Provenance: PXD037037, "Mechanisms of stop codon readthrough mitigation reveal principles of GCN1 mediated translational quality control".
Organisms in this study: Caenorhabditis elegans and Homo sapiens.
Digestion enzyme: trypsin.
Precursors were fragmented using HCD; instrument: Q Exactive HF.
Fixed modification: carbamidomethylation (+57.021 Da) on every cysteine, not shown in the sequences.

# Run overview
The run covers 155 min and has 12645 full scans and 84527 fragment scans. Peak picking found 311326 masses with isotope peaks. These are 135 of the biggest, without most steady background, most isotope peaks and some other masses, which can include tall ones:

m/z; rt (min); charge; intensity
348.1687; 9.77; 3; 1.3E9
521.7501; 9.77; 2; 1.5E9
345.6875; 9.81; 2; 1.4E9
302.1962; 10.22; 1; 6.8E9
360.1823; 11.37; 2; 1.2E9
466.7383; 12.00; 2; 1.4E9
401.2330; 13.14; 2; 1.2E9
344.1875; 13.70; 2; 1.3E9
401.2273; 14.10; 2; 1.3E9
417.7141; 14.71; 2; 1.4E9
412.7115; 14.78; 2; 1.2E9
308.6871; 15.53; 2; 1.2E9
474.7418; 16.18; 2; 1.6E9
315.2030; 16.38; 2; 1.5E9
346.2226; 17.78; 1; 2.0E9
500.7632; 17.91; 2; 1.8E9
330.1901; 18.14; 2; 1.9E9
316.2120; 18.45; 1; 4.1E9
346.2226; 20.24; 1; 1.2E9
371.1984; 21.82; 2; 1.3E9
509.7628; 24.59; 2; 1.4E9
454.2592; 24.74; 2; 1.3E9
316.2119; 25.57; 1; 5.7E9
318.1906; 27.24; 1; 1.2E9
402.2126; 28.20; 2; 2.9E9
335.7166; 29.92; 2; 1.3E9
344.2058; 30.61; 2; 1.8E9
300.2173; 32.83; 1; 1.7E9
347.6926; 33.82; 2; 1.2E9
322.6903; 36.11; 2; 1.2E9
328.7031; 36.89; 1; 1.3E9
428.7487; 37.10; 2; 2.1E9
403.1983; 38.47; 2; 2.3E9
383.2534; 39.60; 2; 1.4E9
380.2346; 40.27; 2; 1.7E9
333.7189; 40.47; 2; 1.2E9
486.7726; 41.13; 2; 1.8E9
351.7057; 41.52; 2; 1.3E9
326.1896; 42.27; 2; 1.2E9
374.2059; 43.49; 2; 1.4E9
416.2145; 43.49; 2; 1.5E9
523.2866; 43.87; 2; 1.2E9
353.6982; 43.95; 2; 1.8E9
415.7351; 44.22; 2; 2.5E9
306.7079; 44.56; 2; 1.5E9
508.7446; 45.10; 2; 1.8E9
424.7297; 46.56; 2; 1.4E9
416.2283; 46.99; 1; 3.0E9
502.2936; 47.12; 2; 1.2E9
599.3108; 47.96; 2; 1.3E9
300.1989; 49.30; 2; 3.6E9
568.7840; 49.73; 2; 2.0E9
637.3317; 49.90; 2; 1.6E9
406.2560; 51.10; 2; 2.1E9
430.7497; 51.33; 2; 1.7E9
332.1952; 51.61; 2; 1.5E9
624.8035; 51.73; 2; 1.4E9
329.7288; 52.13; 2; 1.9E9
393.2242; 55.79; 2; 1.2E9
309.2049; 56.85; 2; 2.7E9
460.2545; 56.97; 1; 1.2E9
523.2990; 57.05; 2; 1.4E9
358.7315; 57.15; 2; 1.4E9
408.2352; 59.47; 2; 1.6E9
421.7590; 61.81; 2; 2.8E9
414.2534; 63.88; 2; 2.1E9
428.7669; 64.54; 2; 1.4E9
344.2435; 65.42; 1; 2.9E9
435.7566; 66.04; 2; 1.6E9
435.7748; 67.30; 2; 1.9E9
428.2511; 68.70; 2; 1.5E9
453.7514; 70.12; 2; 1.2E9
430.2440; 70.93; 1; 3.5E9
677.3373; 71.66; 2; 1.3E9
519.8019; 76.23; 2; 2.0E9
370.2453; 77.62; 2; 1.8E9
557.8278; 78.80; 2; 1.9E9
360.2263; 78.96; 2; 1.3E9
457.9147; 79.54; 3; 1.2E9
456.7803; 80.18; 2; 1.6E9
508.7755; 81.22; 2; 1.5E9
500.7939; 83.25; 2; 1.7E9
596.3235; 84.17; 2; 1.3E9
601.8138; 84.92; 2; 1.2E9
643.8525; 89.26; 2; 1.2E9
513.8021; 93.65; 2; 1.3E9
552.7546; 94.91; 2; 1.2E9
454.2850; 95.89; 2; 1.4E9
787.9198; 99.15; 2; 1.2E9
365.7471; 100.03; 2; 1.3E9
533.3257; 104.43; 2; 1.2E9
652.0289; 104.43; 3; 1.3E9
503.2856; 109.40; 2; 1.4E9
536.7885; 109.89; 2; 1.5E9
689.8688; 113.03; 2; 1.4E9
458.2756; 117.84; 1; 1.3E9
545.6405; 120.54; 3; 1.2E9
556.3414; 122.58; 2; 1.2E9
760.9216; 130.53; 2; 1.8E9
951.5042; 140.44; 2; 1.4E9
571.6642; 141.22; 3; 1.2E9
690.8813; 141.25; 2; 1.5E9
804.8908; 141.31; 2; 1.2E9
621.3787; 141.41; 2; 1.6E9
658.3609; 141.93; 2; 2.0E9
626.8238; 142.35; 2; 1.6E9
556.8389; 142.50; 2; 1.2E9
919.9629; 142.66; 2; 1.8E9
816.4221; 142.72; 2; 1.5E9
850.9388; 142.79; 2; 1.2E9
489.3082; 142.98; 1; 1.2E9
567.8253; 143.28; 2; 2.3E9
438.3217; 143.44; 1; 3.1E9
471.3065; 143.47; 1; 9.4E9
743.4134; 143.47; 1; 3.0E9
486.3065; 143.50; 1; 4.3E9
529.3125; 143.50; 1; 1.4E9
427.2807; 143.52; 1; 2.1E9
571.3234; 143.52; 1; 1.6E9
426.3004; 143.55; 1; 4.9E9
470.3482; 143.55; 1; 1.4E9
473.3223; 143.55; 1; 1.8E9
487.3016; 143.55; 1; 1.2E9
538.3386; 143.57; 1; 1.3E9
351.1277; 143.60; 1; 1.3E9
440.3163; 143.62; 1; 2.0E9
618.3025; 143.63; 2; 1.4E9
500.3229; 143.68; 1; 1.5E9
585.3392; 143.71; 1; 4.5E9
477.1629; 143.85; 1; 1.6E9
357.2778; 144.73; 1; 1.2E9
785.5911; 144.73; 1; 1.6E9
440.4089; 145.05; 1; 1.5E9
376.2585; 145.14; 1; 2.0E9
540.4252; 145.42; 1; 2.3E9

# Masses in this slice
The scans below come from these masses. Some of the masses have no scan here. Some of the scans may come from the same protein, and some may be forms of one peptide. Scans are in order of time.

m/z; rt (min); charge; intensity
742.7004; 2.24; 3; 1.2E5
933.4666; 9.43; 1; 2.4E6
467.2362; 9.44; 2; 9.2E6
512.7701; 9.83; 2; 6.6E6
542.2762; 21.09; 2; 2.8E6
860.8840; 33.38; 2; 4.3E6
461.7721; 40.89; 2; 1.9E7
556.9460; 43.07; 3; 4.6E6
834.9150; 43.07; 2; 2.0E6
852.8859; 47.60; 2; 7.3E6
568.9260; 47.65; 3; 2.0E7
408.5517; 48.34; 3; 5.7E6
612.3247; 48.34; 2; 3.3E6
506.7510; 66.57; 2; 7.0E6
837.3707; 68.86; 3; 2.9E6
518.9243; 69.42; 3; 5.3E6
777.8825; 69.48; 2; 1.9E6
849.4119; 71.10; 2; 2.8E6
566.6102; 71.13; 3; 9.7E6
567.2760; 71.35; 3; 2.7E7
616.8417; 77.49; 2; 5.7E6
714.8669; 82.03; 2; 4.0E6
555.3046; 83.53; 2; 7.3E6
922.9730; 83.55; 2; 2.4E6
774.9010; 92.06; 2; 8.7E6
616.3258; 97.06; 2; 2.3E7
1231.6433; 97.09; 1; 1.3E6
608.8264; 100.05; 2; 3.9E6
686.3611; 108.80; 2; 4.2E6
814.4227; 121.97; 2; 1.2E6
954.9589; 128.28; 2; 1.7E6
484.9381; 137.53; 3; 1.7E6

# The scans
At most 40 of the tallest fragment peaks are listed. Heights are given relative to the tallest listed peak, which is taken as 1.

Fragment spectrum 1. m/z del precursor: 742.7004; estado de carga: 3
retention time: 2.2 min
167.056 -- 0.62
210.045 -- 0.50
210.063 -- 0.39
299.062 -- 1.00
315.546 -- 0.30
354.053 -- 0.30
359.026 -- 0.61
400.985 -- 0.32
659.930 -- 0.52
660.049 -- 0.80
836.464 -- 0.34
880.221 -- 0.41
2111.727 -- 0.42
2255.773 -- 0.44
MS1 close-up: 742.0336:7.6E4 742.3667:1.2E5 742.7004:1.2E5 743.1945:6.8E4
Matches: no peptide assigned

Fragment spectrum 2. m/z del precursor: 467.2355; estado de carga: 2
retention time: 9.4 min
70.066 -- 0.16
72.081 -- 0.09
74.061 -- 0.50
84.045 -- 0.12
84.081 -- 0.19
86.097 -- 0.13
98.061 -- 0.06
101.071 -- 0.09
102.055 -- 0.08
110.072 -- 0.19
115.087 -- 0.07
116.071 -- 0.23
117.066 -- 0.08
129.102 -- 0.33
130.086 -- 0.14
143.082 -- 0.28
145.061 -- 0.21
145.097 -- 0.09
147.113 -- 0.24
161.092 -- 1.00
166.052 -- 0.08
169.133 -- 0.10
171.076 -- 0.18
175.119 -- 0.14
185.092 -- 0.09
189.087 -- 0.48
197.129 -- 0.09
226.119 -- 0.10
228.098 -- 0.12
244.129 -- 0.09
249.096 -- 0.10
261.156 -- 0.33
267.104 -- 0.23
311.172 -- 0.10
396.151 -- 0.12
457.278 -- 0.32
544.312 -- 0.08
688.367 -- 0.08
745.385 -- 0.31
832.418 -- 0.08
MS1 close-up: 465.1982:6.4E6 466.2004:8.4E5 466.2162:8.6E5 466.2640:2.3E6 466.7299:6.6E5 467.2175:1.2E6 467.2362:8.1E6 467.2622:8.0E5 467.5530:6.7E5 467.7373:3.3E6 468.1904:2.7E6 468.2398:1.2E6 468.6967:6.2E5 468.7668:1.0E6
Matches:
1) TSGGSSPVNK: 99%
Peak annotations: 147.11 y1; 261.16 y2; 457.28 y4; 544.31 y5; 688.37 y7; 745.39 y8; 832.42 y9; 189.09 b2; 129.10 y1-H2O; 130.09 y1-NH3; 244.13 y2-NH3; 171.08 b2-H2O; 228.10 b3-H2O; 74.06 a1; 161.09 a2; 117.07 int. SG-CO; 145.06 int. SG; 169.13 int. PV-CO; 185.09 int. SP; 197.13 int. PV; 311.17 int. PVN; 70.07 imm(P); 72.08 imm(V); 84.08 imm(K-NH3)

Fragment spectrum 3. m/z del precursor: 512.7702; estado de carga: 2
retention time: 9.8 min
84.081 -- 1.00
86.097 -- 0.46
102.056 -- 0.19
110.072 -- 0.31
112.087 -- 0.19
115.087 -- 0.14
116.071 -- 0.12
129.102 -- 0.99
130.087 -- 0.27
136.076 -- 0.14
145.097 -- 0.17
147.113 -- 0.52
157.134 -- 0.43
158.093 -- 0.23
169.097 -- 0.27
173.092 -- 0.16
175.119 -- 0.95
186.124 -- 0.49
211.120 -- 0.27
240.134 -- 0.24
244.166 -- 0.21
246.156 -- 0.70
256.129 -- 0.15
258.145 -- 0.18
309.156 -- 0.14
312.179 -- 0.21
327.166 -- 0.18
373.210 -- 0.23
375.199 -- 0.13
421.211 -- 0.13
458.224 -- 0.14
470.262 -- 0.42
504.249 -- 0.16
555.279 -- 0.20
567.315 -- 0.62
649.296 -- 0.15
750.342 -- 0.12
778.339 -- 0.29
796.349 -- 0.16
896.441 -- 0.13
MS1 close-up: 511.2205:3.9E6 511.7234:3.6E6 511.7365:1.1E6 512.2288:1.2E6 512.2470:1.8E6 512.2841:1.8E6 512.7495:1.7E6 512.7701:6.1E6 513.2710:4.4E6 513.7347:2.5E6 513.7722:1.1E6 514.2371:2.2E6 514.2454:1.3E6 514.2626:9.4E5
Matches:
1) KEEAPPPEK: 99%
Peak annotations: 147.11 y1; 373.21 y3; 470.26 y4; 567.32 y5; 896.44 y8; 258.15 b2; 458.22 b4; 555.28 b5; 375.20 b7++; 129.10 y1-H2O; 130.09 y1-NH3; 240.13 b2-H2O; 421.21 int. PPPE; 84.08 imm(K-NH3); 102.06 imm(E)

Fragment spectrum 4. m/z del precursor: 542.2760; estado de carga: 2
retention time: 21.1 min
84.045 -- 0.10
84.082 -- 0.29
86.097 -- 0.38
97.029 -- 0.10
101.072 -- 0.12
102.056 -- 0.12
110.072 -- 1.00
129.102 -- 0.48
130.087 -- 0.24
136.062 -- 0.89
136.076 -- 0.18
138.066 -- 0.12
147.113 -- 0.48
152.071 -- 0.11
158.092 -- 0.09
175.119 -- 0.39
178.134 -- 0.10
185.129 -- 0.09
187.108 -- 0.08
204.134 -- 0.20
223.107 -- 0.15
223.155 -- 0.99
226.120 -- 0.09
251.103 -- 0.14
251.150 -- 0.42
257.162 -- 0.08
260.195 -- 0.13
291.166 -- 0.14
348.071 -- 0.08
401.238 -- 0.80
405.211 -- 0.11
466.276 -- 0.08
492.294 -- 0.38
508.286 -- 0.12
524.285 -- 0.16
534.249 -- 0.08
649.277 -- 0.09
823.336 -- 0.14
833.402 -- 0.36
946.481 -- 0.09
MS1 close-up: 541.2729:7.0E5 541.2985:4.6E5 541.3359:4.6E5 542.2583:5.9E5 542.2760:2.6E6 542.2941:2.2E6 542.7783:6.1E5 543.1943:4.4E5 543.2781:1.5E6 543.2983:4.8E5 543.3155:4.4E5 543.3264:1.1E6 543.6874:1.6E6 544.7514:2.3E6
Matches:
1) HIAIDENSGK: 99%
Peak annotations: 147.11 y1; 204.13 y2; 291.17 y3; 405.21 y4; 534.25 y5; 649.28 y6; 833.40 y8; 946.48 y9; 251.15 b2; 129.10 y1-H2O; 130.09 y1-NH3; 187.11 y2-NH3; 223.16 a2; 185.13 int. IA; 84.05 imm(E-H2O); 84.08 imm(K-NH3); 86.10 imm(L/I); 102.06 imm(E); 110.07 imm(H)

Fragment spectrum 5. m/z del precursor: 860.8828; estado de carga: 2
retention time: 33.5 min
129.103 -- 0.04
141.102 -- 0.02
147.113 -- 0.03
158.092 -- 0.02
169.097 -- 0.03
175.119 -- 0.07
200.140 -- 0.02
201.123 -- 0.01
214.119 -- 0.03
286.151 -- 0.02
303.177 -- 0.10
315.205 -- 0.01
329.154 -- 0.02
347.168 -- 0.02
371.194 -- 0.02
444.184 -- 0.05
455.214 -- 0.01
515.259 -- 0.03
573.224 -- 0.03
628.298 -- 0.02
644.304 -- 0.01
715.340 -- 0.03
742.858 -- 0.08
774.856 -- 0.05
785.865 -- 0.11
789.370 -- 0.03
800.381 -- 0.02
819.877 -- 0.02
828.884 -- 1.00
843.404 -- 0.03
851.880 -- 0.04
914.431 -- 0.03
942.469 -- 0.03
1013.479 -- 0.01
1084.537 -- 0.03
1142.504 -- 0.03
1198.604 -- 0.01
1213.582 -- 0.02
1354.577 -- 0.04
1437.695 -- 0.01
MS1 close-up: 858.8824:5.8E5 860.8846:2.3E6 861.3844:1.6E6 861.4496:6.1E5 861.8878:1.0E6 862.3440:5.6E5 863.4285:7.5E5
Matches:
1) GDRDEGIAQAEM[Oxidation]EQR: 99%
Peak annotations: 175.12 y1; 303.18 y2; 774.86 y13++; 329.15 b3; 444.18 b4; 573.22 b5; 1013.48 b10; 1142.50 b11; 158.09 y1-NH3; 286.15 y2-NH3; 515.26 y4-CH4SO; 715.34 y6-CH4SO; 914.43 y8-CH4SO; 1084.54 y10-CH4SO; 1213.58 y11-CH4SO; 742.86 y13-CH4SO++; 1354.58 b13-CH4SO; 828.88 precursor-CH4SO++; 851.88 precursor-H2O++

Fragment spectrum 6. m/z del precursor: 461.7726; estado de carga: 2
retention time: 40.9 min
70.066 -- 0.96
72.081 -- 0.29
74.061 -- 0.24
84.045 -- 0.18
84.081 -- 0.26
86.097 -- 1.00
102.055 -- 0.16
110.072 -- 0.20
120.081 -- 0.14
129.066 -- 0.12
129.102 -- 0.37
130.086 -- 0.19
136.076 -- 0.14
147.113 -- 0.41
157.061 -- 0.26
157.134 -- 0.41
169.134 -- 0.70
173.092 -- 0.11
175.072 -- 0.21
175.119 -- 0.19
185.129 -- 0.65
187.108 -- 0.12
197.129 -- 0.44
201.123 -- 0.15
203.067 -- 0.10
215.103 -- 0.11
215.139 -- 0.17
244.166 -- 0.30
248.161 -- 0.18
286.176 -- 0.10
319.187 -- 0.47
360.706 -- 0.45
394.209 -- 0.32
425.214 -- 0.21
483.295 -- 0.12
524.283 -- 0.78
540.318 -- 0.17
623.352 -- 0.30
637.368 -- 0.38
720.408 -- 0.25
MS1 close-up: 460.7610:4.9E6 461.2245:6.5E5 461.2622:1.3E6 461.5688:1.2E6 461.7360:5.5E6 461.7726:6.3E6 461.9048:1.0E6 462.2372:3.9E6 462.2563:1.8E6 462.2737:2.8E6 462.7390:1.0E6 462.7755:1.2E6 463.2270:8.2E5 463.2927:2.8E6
Matches:
1) LATPGPAAPK: 99%
Peak annotations: 147.11 y1; 244.17 y2; 483.30 y5; 540.32 y6; 637.37 y7; 319.19 y7++; 185.13 b2; 286.18 b3; 129.10 y1-H2O; 130.09 y1-NH3; 720.41 y8-H2O; 360.71 y8-H2O++; 157.13 a2; 173.09 int. AT; 394.21 int. PGPAA; 70.07 imm(P); 74.06 imm(T); 84.08 imm(K-NH3); 86.10 imm(L/I)

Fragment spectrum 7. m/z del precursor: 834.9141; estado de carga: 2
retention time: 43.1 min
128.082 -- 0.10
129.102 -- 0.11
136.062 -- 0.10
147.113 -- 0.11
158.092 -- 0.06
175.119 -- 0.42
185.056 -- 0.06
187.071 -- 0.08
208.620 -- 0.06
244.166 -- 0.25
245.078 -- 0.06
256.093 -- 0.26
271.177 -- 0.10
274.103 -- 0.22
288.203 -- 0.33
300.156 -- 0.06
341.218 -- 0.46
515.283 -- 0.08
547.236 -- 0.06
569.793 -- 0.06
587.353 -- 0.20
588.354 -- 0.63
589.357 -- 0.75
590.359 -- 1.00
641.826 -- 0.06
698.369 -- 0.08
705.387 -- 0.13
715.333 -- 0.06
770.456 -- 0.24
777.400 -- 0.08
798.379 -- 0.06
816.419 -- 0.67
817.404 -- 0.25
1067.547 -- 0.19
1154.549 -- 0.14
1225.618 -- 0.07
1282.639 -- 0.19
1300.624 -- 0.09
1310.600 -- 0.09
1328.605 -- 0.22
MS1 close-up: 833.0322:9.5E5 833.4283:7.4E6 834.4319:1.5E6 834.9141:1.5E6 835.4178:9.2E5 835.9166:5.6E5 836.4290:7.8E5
Matches:
1) DSALGSAPSRPDSSPPK: 99%
Peak annotations: 147.11 y1; 244.17 y2; 341.22 y3; 515.28 y5; 1067.55 y10; 569.79 y11++; 1225.62 y12; 1282.64 y13; 641.83 y13++; 698.37 y14++; 777.40 y16++; 274.10 b3; 1154.55 b12; 1328.61 b14; 129.10 y1-H2O; 185.06 b2-H2O; 256.09 b3-H2O; 1310.60 b14-H2O

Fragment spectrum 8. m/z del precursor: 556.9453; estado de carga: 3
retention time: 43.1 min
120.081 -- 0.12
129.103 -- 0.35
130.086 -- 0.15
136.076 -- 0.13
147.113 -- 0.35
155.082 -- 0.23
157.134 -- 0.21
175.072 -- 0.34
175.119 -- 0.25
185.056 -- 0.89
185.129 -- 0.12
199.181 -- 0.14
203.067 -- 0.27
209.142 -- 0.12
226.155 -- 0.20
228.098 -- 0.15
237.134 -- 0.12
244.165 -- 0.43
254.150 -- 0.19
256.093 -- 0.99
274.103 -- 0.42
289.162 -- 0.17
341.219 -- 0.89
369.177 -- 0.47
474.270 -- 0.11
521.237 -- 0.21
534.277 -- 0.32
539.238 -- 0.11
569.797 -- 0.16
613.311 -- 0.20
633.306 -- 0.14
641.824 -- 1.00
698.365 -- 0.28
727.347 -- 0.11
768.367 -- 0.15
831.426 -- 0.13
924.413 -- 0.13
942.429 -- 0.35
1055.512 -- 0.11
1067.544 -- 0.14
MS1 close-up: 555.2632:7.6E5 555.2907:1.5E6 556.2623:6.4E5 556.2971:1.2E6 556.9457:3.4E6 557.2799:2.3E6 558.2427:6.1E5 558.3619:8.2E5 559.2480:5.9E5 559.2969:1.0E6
Same neutral mass as scan 7, in a different charge state and at about the same time. Shared peaks include that scan's b3, y1, y2, y3, y10, y11++, y13++ and y14++.
Matches:
1) DSALGSAPSRPDSSPPK: 99%
Peak annotations: 147.11 y1; 244.17 y2; 341.22 y3; 1067.54 y10; 534.28 y10++; 569.80 y11++; 613.31 y12++; 641.82 y13++; 698.37 y14++; 203.07 b2; 274.10 b3; 129.10 y1-H2O; 130.09 y1-NH3; 226.16 y2-H2O; 633.31 y13-NH3++; 185.06 b2-H2O; 256.09 b3-H2O; 369.18 b4-H2O; 175.07 a2; 157.13 int. AL-CO; 185.13 int. AL

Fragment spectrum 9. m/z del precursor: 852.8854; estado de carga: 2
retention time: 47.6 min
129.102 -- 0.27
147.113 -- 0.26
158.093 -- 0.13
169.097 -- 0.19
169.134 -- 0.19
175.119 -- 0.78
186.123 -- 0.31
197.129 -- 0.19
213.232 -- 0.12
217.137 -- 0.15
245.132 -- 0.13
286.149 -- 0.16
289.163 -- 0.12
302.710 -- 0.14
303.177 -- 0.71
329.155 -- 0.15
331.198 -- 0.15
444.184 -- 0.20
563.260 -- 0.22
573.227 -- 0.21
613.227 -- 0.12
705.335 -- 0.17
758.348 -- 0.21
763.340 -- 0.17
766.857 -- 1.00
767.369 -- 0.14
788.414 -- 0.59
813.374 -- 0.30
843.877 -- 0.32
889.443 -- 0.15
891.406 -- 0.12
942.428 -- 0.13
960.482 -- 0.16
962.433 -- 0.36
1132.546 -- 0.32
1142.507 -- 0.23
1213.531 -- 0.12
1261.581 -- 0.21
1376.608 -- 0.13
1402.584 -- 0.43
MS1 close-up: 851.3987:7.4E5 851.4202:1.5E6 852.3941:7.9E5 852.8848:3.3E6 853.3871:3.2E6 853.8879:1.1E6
Relative to scan 5, this peptide measures about 15.99 Da lighter. The peaks in common include scan 5's b3, b4, b5, b11, y1 and y2. Shifted by that mass, divided by the ion's charge: scan 5's y13++ to 766.86.
Matches:
1) GDRDEGIAQAEMEQR: 99%
Peak annotations: 175.12 y1; 303.18 y2; 563.26 y4; 763.34 y6; 891.41 y7; 962.43 y8; 1132.55 y10; 1261.58 y11; 1376.61 y12; 766.86 y13++; 329.16 b3; 444.18 b4; 573.23 b5; 942.43 b9; 1142.51 b11; 1402.58 b13; 158.09 y1-NH3; 286.15 y2-NH3; 758.35 y13-NH3++; 613.23 b6-NH3; 843.88 precursor-H2O++

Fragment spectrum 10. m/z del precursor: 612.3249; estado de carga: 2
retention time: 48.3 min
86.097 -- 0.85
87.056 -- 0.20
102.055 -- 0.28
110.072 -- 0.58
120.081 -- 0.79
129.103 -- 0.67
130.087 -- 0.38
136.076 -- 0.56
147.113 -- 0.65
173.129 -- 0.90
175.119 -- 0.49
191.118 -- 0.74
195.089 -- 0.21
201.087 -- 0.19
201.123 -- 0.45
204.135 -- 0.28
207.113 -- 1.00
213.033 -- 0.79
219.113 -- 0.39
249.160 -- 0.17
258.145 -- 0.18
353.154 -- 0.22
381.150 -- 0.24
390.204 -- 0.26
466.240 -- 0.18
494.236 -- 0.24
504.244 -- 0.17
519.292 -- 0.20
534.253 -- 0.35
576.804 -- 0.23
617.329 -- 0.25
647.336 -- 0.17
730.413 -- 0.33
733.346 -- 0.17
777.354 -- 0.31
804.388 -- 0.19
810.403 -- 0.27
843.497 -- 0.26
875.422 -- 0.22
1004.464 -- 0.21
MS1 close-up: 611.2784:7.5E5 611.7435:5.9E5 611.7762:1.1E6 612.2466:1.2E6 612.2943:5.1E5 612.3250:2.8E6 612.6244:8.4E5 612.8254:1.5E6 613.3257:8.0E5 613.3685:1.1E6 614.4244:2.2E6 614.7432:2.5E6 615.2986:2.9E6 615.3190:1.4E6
Matches:
1) AN[Deamidated]GHLLLNNEK: 99%
Peak annotations: 147.11 y1; 390.20 y3; 504.24 y4; 617.33 y5; 730.41 y6; 843.50 y7; 519.29 y9++; 576.80 y10++; 381.15 b4; 494.24 b5; 129.10 y1-H2O; 130.09 y1-NH3; 258.15 y2-H2O; 466.24 b9-NH3++; 86.10 imm(L/I); 87.06 imm(N); 102.06 imm(E); 110.07 imm(H)

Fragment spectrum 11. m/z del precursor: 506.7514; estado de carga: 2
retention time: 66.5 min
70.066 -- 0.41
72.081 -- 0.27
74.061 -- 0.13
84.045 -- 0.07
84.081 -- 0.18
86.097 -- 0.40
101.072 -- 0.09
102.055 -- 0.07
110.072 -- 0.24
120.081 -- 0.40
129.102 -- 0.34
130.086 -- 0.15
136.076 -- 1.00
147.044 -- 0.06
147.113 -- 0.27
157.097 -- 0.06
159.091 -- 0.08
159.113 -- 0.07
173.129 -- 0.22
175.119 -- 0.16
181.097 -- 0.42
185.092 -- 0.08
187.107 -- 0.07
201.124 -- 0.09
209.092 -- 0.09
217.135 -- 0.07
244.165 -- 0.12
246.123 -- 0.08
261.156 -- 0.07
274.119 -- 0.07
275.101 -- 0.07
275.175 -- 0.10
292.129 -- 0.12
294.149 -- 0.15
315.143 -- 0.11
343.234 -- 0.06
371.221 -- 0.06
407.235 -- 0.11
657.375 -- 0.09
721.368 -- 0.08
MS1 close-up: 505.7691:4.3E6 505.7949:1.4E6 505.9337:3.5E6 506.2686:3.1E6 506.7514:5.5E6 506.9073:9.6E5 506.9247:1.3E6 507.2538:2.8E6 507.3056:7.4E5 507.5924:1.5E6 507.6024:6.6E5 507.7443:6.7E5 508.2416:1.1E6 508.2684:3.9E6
Matches:
1) YQWQIM[Oxidation]K: 98%
Peak annotations: 147.11 y1; 294.15 y2; 407.24 y3; 721.37 y5; 292.13 b2; 129.10 y1-H2O; 130.09 y1-NH3; 343.23 y3-CH4SO; 657.38 y5-CH4SO; 274.12 b2-H2O; 275.10 b2-NH3; 84.05 imm(Q-NH3); 84.08 imm(K-NH3); 86.10 imm(L/I); 101.07 imm(Q); 136.08 imm(Y); 159.09 imm(W)

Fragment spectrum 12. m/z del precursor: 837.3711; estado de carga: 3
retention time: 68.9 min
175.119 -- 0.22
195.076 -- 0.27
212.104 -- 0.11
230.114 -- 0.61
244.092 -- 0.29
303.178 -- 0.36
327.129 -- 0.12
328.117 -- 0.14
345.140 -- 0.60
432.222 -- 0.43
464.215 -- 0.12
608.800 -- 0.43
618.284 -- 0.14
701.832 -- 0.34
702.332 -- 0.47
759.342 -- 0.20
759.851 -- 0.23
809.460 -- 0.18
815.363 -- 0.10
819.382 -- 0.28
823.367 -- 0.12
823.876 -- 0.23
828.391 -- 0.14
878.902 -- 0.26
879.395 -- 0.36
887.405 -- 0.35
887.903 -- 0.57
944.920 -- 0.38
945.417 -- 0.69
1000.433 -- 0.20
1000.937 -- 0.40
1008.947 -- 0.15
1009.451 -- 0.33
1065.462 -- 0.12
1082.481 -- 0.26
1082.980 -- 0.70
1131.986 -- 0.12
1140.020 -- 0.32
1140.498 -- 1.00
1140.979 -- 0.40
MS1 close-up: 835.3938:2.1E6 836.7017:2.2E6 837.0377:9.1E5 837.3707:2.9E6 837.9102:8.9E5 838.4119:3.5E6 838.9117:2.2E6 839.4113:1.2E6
Matches:
1) TQDFQDQQDADIERAEADEQR via the M+2 peak: 99%
Peak annotations: 175.12 y1; 303.18 y2; 432.22 y3; 618.28 y5; 608.80 y10++; 701.83 y12++; 759.34 y13++; 823.37 y14++; 887.41 y15++; 944.92 y16++; 1008.95 y17++; 1082.48 y18++; 230.11 b2; 345.14 b3; 1000.43 y17-NH3++; 212.10 b2-H2O; 327.13 b3-H2O; 328.12 b3-NH3; 244.09 int. QD; 702.33 y12++ isotope; 823.88 y14++ isotope; 887.90 y15++ isotope; 945.42 y16++ isotope; 1000.94 y17-NH3++ isotope; 1009.45 y17++ isotope; 1082.98 y18++ isotope

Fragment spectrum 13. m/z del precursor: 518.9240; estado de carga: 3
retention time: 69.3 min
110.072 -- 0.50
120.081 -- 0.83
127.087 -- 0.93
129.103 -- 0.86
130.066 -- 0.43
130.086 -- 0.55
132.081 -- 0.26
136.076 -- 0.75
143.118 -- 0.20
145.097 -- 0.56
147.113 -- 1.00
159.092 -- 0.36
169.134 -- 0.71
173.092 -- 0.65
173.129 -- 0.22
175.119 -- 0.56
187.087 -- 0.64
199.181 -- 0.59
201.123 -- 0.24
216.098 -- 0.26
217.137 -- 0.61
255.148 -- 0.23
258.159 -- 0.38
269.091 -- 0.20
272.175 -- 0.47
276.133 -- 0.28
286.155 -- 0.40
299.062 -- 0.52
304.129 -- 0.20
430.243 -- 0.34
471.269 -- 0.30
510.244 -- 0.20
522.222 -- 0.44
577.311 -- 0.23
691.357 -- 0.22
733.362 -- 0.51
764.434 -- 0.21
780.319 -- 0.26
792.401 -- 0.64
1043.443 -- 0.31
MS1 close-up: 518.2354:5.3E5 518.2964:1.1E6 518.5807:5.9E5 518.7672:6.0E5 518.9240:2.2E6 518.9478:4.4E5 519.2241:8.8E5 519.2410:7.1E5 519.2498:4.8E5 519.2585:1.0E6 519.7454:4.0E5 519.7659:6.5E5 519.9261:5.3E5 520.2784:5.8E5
Matches:
1) VWIISQDHQDADK: 90%
Peak annotations: 147.11 y1; 1043.44 y9; 522.22 y9++; 286.16 b2; 129.10 y1-H2O; 130.09 y1-NH3; 258.16 a2; 110.07 imm(H); 159.09 imm(W)
Likely co-fragmented peptide: LMTNFGTPR (2+), giving 175.12 y1; 430.24 y4; 577.31 y5; 691.36 y6; 792.40 y7

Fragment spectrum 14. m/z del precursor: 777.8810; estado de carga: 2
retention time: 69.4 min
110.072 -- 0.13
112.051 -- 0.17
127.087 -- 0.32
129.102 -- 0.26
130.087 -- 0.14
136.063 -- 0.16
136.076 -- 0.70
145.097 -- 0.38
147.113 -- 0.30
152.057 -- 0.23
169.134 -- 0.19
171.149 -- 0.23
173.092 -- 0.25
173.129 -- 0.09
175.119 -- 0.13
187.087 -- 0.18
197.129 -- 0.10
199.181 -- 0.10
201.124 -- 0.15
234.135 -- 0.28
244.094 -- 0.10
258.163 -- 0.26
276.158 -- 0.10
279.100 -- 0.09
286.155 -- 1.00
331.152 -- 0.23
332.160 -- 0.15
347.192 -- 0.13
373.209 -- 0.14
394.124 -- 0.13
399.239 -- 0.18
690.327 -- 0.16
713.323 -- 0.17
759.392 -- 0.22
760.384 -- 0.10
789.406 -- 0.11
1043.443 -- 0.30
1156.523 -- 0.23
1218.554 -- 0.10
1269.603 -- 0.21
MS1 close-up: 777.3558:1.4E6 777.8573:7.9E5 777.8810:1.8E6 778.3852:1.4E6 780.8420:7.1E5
The same neutral mass as scan 13, at another charge and at about the same time. Shared peaks include scan 13's b2, y1 and y9.
Matches:
1) VWIISQDHQDADK: 90%
Peak annotations: 147.11 y1; 713.32 y6; 1043.44 y9; 1156.52 y10; 1269.60 y11; 286.16 b2; 399.24 b3; 129.10 y1-H2O; 130.09 y1-NH3; 258.16 a2; 110.07 imm(H)

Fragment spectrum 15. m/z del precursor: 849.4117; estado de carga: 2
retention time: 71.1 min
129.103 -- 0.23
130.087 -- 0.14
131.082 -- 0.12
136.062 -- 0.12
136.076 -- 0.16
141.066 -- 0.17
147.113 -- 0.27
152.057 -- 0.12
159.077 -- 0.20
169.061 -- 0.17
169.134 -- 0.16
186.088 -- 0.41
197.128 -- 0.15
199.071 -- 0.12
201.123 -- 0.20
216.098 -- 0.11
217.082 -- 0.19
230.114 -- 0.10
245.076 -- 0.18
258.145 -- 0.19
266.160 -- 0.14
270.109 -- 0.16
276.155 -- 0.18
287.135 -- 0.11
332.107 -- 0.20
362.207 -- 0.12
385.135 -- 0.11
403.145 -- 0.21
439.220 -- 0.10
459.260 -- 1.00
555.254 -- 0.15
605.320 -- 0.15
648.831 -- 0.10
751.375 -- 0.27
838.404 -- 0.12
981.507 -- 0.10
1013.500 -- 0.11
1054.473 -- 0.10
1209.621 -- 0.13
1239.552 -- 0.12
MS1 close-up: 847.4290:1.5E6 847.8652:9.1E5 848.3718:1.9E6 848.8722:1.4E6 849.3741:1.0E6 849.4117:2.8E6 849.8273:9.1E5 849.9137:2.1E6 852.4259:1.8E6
Matches:
1) GQTDSPVSSDHKPPVF: 90%
Peak annotations: 362.21 y3; 459.26 y4; 1013.50 y9; 1209.62 y11; 605.32 y11++; 648.83 y12++; 186.09 b2; 287.14 b3; 1239.55 b12; 169.06 b2-NH3; 270.11 b3-NH3; 385.14 b4-NH3

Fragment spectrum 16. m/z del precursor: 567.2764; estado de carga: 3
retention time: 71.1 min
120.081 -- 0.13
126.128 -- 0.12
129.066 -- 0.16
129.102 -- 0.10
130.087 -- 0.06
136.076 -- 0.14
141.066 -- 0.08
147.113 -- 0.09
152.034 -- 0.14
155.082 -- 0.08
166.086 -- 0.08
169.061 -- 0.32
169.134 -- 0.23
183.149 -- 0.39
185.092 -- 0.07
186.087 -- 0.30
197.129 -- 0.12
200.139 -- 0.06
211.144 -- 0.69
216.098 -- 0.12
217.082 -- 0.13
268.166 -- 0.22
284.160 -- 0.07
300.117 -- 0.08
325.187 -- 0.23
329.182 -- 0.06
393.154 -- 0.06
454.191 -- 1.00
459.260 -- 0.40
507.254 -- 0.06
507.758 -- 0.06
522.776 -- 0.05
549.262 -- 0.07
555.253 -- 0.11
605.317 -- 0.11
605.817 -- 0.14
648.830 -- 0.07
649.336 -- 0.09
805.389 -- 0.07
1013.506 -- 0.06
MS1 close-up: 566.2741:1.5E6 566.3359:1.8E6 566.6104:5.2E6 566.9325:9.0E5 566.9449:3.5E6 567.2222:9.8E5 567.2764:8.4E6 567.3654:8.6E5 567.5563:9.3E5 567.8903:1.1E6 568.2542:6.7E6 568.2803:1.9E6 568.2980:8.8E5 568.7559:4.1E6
Matches:
1) GQTDSPVSSDHKPPVF via the M+2 peak: 85%
2) something unlisted: 15%
Peak annotations: 166.09 y1; 459.26 y4; 1013.51 y9; 507.25 y9++; 605.32 y11++; 648.83 y12++; 186.09 b2; 169.06 b2-NH3; 284.16 int. SPV; 300.12 int. DSP; 120.08 imm(F); 507.76 y9++ isotope; 605.82 y11++ isotope; 649.34 y12++ isotope

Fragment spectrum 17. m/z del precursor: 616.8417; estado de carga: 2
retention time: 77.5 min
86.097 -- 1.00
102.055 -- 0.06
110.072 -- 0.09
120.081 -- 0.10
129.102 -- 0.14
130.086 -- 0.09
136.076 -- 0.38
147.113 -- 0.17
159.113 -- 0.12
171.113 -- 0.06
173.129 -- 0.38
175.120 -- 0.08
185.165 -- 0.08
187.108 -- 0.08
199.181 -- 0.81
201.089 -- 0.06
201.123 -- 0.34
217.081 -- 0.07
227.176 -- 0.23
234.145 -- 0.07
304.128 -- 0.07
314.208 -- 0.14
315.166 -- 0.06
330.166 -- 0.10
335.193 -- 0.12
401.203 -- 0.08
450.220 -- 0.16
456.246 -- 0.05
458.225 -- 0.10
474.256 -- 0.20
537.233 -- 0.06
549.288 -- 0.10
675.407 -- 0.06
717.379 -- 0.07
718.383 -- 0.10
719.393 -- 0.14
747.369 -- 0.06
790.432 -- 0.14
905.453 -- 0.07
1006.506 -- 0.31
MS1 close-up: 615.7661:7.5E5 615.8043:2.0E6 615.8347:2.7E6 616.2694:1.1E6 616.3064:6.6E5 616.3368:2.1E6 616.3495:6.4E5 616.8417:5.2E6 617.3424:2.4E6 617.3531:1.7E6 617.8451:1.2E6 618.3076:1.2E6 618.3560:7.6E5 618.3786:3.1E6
Matches:
1) IITDAGLVDTSK: 99%
Peak annotations: 147.11 y1; 234.15 y2; 335.19 y3; 450.22 y4; 549.29 y5; 719.39 y7; 790.43 y8; 905.45 y9; 1006.51 y10; 227.18 b2; 129.10 y1-H2O; 130.09 y1-NH3; 199.18 a2; 171.11 int. GL; 217.08 int. TD; 330.17 int. ITD; 401.20 int. ITDA; 86.10 imm(L/I)

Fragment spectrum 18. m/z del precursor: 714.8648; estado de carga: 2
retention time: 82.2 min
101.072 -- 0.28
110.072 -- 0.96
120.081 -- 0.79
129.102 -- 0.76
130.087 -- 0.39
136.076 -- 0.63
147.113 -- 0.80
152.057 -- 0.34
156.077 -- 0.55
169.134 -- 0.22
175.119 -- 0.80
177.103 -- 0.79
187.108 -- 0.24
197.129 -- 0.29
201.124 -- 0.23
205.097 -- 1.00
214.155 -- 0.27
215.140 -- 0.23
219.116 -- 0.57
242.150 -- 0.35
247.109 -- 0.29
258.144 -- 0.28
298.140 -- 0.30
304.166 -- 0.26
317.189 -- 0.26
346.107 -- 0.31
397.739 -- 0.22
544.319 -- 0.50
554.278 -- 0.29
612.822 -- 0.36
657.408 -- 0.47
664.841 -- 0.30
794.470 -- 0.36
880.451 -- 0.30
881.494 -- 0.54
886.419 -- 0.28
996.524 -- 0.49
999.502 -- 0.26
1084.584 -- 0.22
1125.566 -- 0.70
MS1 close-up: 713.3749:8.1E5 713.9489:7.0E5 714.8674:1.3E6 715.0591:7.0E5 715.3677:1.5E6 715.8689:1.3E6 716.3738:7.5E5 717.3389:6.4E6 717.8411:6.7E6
Matches:
1) ESVILVDTVCHR via the M+1 peak: 35%
2) something unlisted: 65%
Peak annotations: 175.12 y1; 886.42 y7; 999.50 y8; 298.14 b3-H2O; 110.07 imm(H)

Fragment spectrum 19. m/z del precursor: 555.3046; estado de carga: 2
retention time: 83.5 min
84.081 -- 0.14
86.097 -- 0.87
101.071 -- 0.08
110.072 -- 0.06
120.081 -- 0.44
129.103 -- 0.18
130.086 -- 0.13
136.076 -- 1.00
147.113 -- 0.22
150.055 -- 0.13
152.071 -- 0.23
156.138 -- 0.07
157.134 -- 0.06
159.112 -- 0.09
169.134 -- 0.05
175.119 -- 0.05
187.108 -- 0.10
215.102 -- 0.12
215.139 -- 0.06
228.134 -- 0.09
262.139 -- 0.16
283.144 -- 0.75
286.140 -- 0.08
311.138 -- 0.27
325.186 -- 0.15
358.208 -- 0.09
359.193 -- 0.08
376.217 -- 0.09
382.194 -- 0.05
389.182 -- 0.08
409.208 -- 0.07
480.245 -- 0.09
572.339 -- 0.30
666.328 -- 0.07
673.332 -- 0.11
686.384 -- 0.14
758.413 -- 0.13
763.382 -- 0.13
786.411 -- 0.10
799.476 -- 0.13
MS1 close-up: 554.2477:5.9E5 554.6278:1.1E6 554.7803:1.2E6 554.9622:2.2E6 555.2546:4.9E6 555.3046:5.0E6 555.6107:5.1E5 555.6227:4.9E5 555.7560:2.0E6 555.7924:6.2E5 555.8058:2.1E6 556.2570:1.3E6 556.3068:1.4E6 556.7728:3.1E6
Matches:
1) YFINPVQTK: 99%
Peak annotations: 147.11 y1; 376.22 y3; 572.34 y5; 686.38 y6; 799.48 y7; 311.14 b2; 129.10 y1-H2O; 130.09 y1-NH3; 358.21 y3-H2O; 359.19 y3-NH3; 283.14 a2; 228.13 int. IN; 325.19 int. INP; 84.08 imm(K-NH3); 86.10 imm(L/I); 101.07 imm(Q); 120.08 imm(F); 136.08 imm(Y)

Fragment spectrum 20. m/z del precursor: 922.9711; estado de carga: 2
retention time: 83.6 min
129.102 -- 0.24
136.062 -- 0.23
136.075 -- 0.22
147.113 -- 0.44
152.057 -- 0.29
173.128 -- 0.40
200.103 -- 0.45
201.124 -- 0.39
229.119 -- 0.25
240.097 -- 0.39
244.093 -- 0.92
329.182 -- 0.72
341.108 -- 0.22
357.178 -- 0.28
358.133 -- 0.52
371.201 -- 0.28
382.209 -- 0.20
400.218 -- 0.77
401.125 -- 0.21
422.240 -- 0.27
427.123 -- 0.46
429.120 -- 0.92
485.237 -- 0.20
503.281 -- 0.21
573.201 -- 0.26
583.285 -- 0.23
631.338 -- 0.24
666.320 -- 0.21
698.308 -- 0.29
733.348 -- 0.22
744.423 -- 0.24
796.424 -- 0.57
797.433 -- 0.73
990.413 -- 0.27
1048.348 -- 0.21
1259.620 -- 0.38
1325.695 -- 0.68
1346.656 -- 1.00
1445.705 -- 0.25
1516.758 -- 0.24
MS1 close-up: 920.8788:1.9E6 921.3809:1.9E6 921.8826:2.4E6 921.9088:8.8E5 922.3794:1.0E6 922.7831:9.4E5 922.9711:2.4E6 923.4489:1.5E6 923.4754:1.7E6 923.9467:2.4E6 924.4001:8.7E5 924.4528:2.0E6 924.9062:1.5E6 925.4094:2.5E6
Matches:
1) SLQAVSGSNEQLQQDLK: 99%
Peak annotations: 147.11 y1; 503.28 y4; 631.34 y5; 744.42 y6; 1259.62 y11; 1346.66 y12; 1445.71 y13; 1516.76 y14; 201.12 b2; 329.18 b3; 400.22 b4; 129.10 y1-H2O; 382.21 b4-H2O; 173.13 a2; 357.18 int. QDL; 485.24 int. NEQL

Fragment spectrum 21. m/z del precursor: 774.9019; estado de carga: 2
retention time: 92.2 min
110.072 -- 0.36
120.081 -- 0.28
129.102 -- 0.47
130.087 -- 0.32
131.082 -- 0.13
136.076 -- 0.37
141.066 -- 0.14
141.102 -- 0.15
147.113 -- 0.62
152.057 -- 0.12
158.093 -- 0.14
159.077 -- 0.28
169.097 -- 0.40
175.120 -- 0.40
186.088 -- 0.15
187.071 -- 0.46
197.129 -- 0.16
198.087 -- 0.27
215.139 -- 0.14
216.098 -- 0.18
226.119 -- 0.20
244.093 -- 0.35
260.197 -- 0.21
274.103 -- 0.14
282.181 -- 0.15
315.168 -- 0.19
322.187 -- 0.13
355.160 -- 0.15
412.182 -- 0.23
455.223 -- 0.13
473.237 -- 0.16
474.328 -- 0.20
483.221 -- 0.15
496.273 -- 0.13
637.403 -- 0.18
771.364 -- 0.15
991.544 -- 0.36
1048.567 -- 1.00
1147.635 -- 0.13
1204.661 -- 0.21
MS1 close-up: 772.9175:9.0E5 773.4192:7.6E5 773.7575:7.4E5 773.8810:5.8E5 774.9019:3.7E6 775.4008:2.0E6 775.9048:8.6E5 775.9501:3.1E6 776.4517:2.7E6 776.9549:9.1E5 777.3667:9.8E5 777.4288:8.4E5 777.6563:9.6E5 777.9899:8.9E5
Matches:
1) ASGEGVGPQEYTLIK: 99%
Peak annotations: 147.11 y1; 260.20 y2; 474.33 y4; 991.54 y8; 496.27 y8++; 1048.57 y9; 1147.64 y10; 1204.66 y11; 159.08 b2; 216.10 b3; 129.10 y1-H2O; 130.09 y1-NH3; 141.07 b2-H2O; 198.09 b3-H2O; 483.22 b6-H2O; 131.08 a2; 187.07 int. GE; 197.13 int. TL-H2O; 215.14 int. TL; 226.12 int. PQ; 244.09 int. GEG; 274.10 int. SGE; 355.16 int. PQE; 412.18 int. GPQE; 136.08 imm(Y)

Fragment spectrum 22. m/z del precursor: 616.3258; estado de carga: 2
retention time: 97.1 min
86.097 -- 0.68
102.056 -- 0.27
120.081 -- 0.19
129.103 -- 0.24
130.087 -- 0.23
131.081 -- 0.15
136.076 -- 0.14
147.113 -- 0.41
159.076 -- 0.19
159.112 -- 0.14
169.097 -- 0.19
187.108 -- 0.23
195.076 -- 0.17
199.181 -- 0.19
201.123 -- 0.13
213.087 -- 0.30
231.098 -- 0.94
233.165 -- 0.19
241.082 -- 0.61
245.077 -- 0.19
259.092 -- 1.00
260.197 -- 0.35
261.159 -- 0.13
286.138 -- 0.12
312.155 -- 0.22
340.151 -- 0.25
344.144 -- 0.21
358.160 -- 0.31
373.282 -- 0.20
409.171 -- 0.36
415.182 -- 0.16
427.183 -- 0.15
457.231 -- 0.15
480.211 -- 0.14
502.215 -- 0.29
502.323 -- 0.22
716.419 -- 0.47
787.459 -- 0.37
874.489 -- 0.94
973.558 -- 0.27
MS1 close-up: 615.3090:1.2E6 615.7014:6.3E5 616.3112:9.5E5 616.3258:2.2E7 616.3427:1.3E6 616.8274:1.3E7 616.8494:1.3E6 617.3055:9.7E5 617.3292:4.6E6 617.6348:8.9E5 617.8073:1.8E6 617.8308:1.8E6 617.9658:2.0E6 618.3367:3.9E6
Matches:
1) EEVSAVDEIIK: 99%
Peak annotations: 147.11 y1; 260.20 y2; 373.28 y3; 502.32 y4; 716.42 y6; 787.46 y7; 874.49 y8; 973.56 y9; 259.09 b2; 358.16 b3; 129.10 y1-H2O; 130.09 y1-NH3; 241.08 b2-H2O; 340.15 b3-H2O; 427.18 b4-H2O; 102.06 a1; 231.10 a2; 131.08 int. SA-CO; 159.08 int. SA; 159.11 int. VS-CO; 169.10 int. VS-H2O; 187.11 int. VS; 245.08 int. DE; 286.14 int. AVD; 344.14 int. VDE; 415.18 int. AVDE; 457.23 int. VDEI; 86.10 imm(L/I)

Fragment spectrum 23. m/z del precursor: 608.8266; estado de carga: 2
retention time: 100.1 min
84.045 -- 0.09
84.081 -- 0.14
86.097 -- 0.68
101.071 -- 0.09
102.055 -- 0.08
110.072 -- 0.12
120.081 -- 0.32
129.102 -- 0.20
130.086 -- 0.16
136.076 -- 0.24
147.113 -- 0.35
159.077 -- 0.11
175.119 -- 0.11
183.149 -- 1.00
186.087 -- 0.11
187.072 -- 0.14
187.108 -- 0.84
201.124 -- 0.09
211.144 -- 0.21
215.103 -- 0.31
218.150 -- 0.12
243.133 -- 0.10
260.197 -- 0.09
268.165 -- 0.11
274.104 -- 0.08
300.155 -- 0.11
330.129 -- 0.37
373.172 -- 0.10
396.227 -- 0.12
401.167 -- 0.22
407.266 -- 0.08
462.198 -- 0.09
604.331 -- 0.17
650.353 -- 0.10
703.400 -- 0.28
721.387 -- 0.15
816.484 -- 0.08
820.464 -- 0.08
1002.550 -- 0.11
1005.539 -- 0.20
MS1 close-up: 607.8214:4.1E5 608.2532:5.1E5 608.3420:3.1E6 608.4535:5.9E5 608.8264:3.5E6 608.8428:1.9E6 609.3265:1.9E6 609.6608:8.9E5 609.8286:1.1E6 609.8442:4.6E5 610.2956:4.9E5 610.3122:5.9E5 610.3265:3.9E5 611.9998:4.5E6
Matches:
1) DVDAIVSGEIAK: 99%
Peak annotations: 147.11 y1; 218.15 y2; 604.33 y6; 703.40 y7; 816.48 y8; 1002.55 y10; 215.10 b2; 330.13 b3; 401.17 b4; 129.10 y1-H2O; 130.09 y1-NH3; 201.12 y2-NH3; 187.11 a2; 373.17 a4; 159.08 int. DA-CO; 187.07 int. DA; 243.13 int. EI; 274.10 int. SGE; 300.16 int. DAI; 84.05 imm(E-H2O); 84.08 imm(K-NH3); 86.10 imm(L/I); 102.06 imm(E)

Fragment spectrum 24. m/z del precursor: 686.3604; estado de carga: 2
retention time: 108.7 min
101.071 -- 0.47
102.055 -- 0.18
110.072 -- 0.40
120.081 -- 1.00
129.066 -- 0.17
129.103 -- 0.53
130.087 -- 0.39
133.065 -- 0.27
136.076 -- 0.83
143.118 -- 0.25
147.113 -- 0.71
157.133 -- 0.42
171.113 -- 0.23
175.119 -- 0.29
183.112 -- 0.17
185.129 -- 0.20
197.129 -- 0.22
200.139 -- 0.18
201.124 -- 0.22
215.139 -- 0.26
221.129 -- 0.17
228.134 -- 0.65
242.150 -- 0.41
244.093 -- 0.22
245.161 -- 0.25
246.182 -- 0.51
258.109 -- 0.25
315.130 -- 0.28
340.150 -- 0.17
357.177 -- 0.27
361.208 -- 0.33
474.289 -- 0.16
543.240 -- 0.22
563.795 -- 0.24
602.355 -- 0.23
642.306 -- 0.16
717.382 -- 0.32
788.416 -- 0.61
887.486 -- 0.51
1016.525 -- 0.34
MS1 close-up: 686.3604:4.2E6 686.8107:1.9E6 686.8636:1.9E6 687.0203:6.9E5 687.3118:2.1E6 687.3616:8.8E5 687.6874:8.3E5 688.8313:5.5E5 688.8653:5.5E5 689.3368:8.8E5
Matches:
1) GGLQEVADQLDVK: 99%
Peak annotations: 147.11 y1; 246.18 y2; 361.21 y3; 474.29 y4; 602.36 y5; 717.38 y6; 788.42 y7; 887.49 y8; 1016.53 y9; 228.13 b3; 129.10 y1-H2O; 130.09 y1-NH3; 563.80 y10-H2O++; 200.14 a3; 315.13 int. ADQ; 357.18 int. QEV; 101.07 imm(Q); 102.06 imm(E)

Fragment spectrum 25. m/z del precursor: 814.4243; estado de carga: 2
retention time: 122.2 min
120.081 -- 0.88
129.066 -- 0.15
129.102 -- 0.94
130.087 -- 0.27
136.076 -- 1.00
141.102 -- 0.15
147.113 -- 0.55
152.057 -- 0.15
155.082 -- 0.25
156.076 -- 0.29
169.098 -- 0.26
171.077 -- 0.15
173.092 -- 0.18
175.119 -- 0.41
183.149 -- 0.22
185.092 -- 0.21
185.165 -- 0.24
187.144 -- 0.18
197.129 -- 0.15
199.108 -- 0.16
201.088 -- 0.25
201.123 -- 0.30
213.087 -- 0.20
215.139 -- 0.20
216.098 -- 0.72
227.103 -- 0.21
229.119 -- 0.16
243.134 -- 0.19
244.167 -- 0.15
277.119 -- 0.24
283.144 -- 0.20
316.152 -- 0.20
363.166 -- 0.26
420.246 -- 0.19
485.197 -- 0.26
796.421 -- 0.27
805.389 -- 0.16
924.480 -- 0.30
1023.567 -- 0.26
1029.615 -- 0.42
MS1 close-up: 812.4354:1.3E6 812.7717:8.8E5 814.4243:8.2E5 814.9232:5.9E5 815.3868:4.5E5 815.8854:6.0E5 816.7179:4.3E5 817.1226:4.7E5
Matches:
1) TNFELVQAYAATATK: 99%
Peak annotations: 147.11 y1; 420.25 y4; 796.42 y8; 924.48 y9; 216.10 b2; 363.17 b3; 129.10 y1-H2O; 130.09 y1-NH3; 120.08 imm(F); 136.08 imm(Y)

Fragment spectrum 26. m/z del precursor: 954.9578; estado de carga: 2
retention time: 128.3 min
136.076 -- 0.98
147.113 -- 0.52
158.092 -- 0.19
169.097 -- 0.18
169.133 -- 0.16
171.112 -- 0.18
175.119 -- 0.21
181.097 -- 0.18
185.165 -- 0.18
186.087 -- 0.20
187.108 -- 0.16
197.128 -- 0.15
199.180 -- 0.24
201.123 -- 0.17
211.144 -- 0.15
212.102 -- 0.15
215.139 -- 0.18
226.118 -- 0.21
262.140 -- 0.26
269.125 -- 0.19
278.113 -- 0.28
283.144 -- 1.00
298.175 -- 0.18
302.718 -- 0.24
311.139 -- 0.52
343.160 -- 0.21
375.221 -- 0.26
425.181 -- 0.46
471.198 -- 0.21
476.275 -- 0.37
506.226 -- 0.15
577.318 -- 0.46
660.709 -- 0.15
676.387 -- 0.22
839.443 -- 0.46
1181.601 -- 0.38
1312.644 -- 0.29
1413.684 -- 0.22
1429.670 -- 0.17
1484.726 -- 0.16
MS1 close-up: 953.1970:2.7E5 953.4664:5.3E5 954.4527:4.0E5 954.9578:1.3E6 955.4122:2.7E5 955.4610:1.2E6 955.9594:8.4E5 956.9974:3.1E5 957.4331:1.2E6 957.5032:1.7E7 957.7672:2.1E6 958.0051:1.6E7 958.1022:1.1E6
Matches:
1) FYNATMDQVYVTTLDK: 99%
Peak annotations: 147.11 y1; 262.14 y2; 375.22 y3; 476.28 y4; 577.32 y5; 676.39 y6; 839.44 y7; 1181.60 y10; 1312.64 y11; 1413.68 y12; 1484.73 y13; 311.14 b2; 425.18 b3; 283.14 a2; 158.09 int. NA-CO; 186.09 int. NA; 197.13 int. TL-H2O; 201.12 int. VT; 215.14 int. TL; 278.11 int. YN; 343.16 int. DQV; 506.23 int. DQVY; 136.08 imm(Y)

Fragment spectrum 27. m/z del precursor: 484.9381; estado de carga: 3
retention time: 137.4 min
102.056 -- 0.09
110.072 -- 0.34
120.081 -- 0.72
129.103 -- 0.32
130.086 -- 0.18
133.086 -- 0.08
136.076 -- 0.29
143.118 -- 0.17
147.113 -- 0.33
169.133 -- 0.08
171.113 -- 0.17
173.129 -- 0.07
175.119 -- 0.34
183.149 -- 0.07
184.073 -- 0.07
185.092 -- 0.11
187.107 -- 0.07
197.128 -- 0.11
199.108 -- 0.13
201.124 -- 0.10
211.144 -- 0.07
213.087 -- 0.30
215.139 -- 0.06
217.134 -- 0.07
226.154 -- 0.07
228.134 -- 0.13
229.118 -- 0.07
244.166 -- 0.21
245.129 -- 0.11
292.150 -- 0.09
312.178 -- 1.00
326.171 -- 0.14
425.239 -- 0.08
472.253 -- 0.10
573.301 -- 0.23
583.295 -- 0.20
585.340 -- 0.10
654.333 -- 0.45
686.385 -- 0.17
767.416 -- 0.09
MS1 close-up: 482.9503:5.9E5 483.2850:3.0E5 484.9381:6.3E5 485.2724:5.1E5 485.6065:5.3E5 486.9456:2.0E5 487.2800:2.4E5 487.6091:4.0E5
Matches:
1) TPFLNILAVGDHR: 99%
Peak annotations: 175.12 y1; 312.18 y2; 583.30 y5; 292.15 y5++; 654.33 y6; 767.42 y7; 199.11 b2; 573.30 b5; 686.39 b6; 171.11 a2; 217.13 int. PF-CO; 228.13 int. LN; 245.13 int. PF; 472.25 int. PFLN; 585.34 int. PFLNI; 110.07 imm(H); 120.08 imm(F)

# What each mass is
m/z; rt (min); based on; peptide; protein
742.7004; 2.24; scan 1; not assigned; -
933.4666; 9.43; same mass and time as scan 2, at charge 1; TSGGSSPVNK; Protein-tyrosine-phosphatase (Q9XWA6)
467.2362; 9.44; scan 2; TSGGSSPVNK; Protein-tyrosine-phosphatase (Q9XWA6)
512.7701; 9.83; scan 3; KEEAPPPEK; Uncharacterized protein (O62323)
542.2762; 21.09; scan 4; HIAIDENSGK; WD_REPEATS_REGION domain-containing protein (Q9XUU8)
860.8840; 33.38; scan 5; GDRDEGIAQAEM[Oxidation]EQR; Mitochondrial import inner membrane translocase subunit Tim21 (Q9TXR7)
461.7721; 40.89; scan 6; LATPGPAAPK; Uncharacterized protein (O62323)
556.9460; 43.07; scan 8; DSALGSAPSRPDSSPPK; Protein-tyrosine-phosphatase (Q9XWA6)
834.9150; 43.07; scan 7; DSALGSAPSRPDSSPPK; Protein-tyrosine-phosphatase (Q9XWA6)
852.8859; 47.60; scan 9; GDRDEGIAQAEMEQR; Mitochondrial import inner membrane translocase subunit Tim21 (Q9TXR7)
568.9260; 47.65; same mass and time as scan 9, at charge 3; GDRDEGIAQAEMEQR; Mitochondrial import inner membrane translocase subunit Tim21 (Q9TXR7)
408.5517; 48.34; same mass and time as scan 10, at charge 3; AN[Deamidated]GHLLLNNEK; lars-1
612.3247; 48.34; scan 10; AN[Deamidated]GHLLLNNEK; lars-1
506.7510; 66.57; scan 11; YQWQIM[Oxidation]K; lars-1
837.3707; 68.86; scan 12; TQDFQDQQDADIERAEADEQR via the M+2 peak; Protein-tyrosine-phosphatase (Q9XWA6)
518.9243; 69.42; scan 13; VWIISQDHQDADK; Protein-tyrosine-phosphatase (Q9XWA6)
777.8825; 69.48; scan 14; VWIISQDHQDADK; Protein-tyrosine-phosphatase (Q9XWA6)
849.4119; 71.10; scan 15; GQTDSPVSSDHKPPVF; Uncharacterized protein (Q2V4S9)
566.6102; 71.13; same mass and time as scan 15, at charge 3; GQTDSPVSSDHKPPVF; Uncharacterized protein (Q2V4S9)
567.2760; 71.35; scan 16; GQTDSPVSSDHKPPVF via the M+2 peak; Uncharacterized protein (Q2V4S9)
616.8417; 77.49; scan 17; IITDAGLVDTSK; F37A4.4
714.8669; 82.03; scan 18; ESVILVDTVCHR via the M+1 peak (only a guess); WD_REPEATS_REGION domain-containing protein (O62477), if the peptide is right
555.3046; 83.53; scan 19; YFINPVQTK; SCP domain-containing protein (Q9NAM4)
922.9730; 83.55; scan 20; SLQAVSGSNEQLQQDLK; F37A4.4
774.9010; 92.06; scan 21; ASGEGVGPQEYTLIK; lars-1
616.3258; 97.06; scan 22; EEVSAVDEIIK; lars-1
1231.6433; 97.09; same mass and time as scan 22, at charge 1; EEVSAVDEIIK; lars-1
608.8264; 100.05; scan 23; DVDAIVSGEIAK; Protein-tyrosine-phosphatase (Q9XWA6)
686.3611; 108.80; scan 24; GGLQEVADQLDVK; ccf-1
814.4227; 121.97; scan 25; TNFELVQAYAATATK; WD_REPEATS_REGION domain-containing protein (O62477)
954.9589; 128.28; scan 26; FYNATMDQVYVTTLDK; Protein-tyrosine-phosphatase (Q9XWA6)
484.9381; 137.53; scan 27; TPFLNILAVGDHR; F37A4.4

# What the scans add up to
- Scans 2, 7, 8, 12, 13, 14, 23 and 26: 6 peptides of Protein-tyrosine-phosphatase (CELE_Y113G7C.1, Q9XWA6). These scans cover residues 125-141, 776-787, 968-977, 1026-1046, 1152-1164 and 1168-1183 of its 1494 residues.
- Scans 3 and 6: 2 peptides of Uncharacterized protein (CELE_R02D5.7, O62323). These scans cover residues 73-91 of its 149 residues.
- Scans 10, 11, 21 and 22: 4 peptides of Leucine--tRNA ligase (lars-1, Q09996). These scans cover residues 124-134, 153-159, 251-265 and 708-718 of its 1186 residues.
- Scans 17, 20 and 27: 3 peptides of Ankyrin repeat-containing protein F37A4.4 (F37A4.4, P41882). These scans cover residues 96-112, 245-257 and 501-512 of its 1163 residues.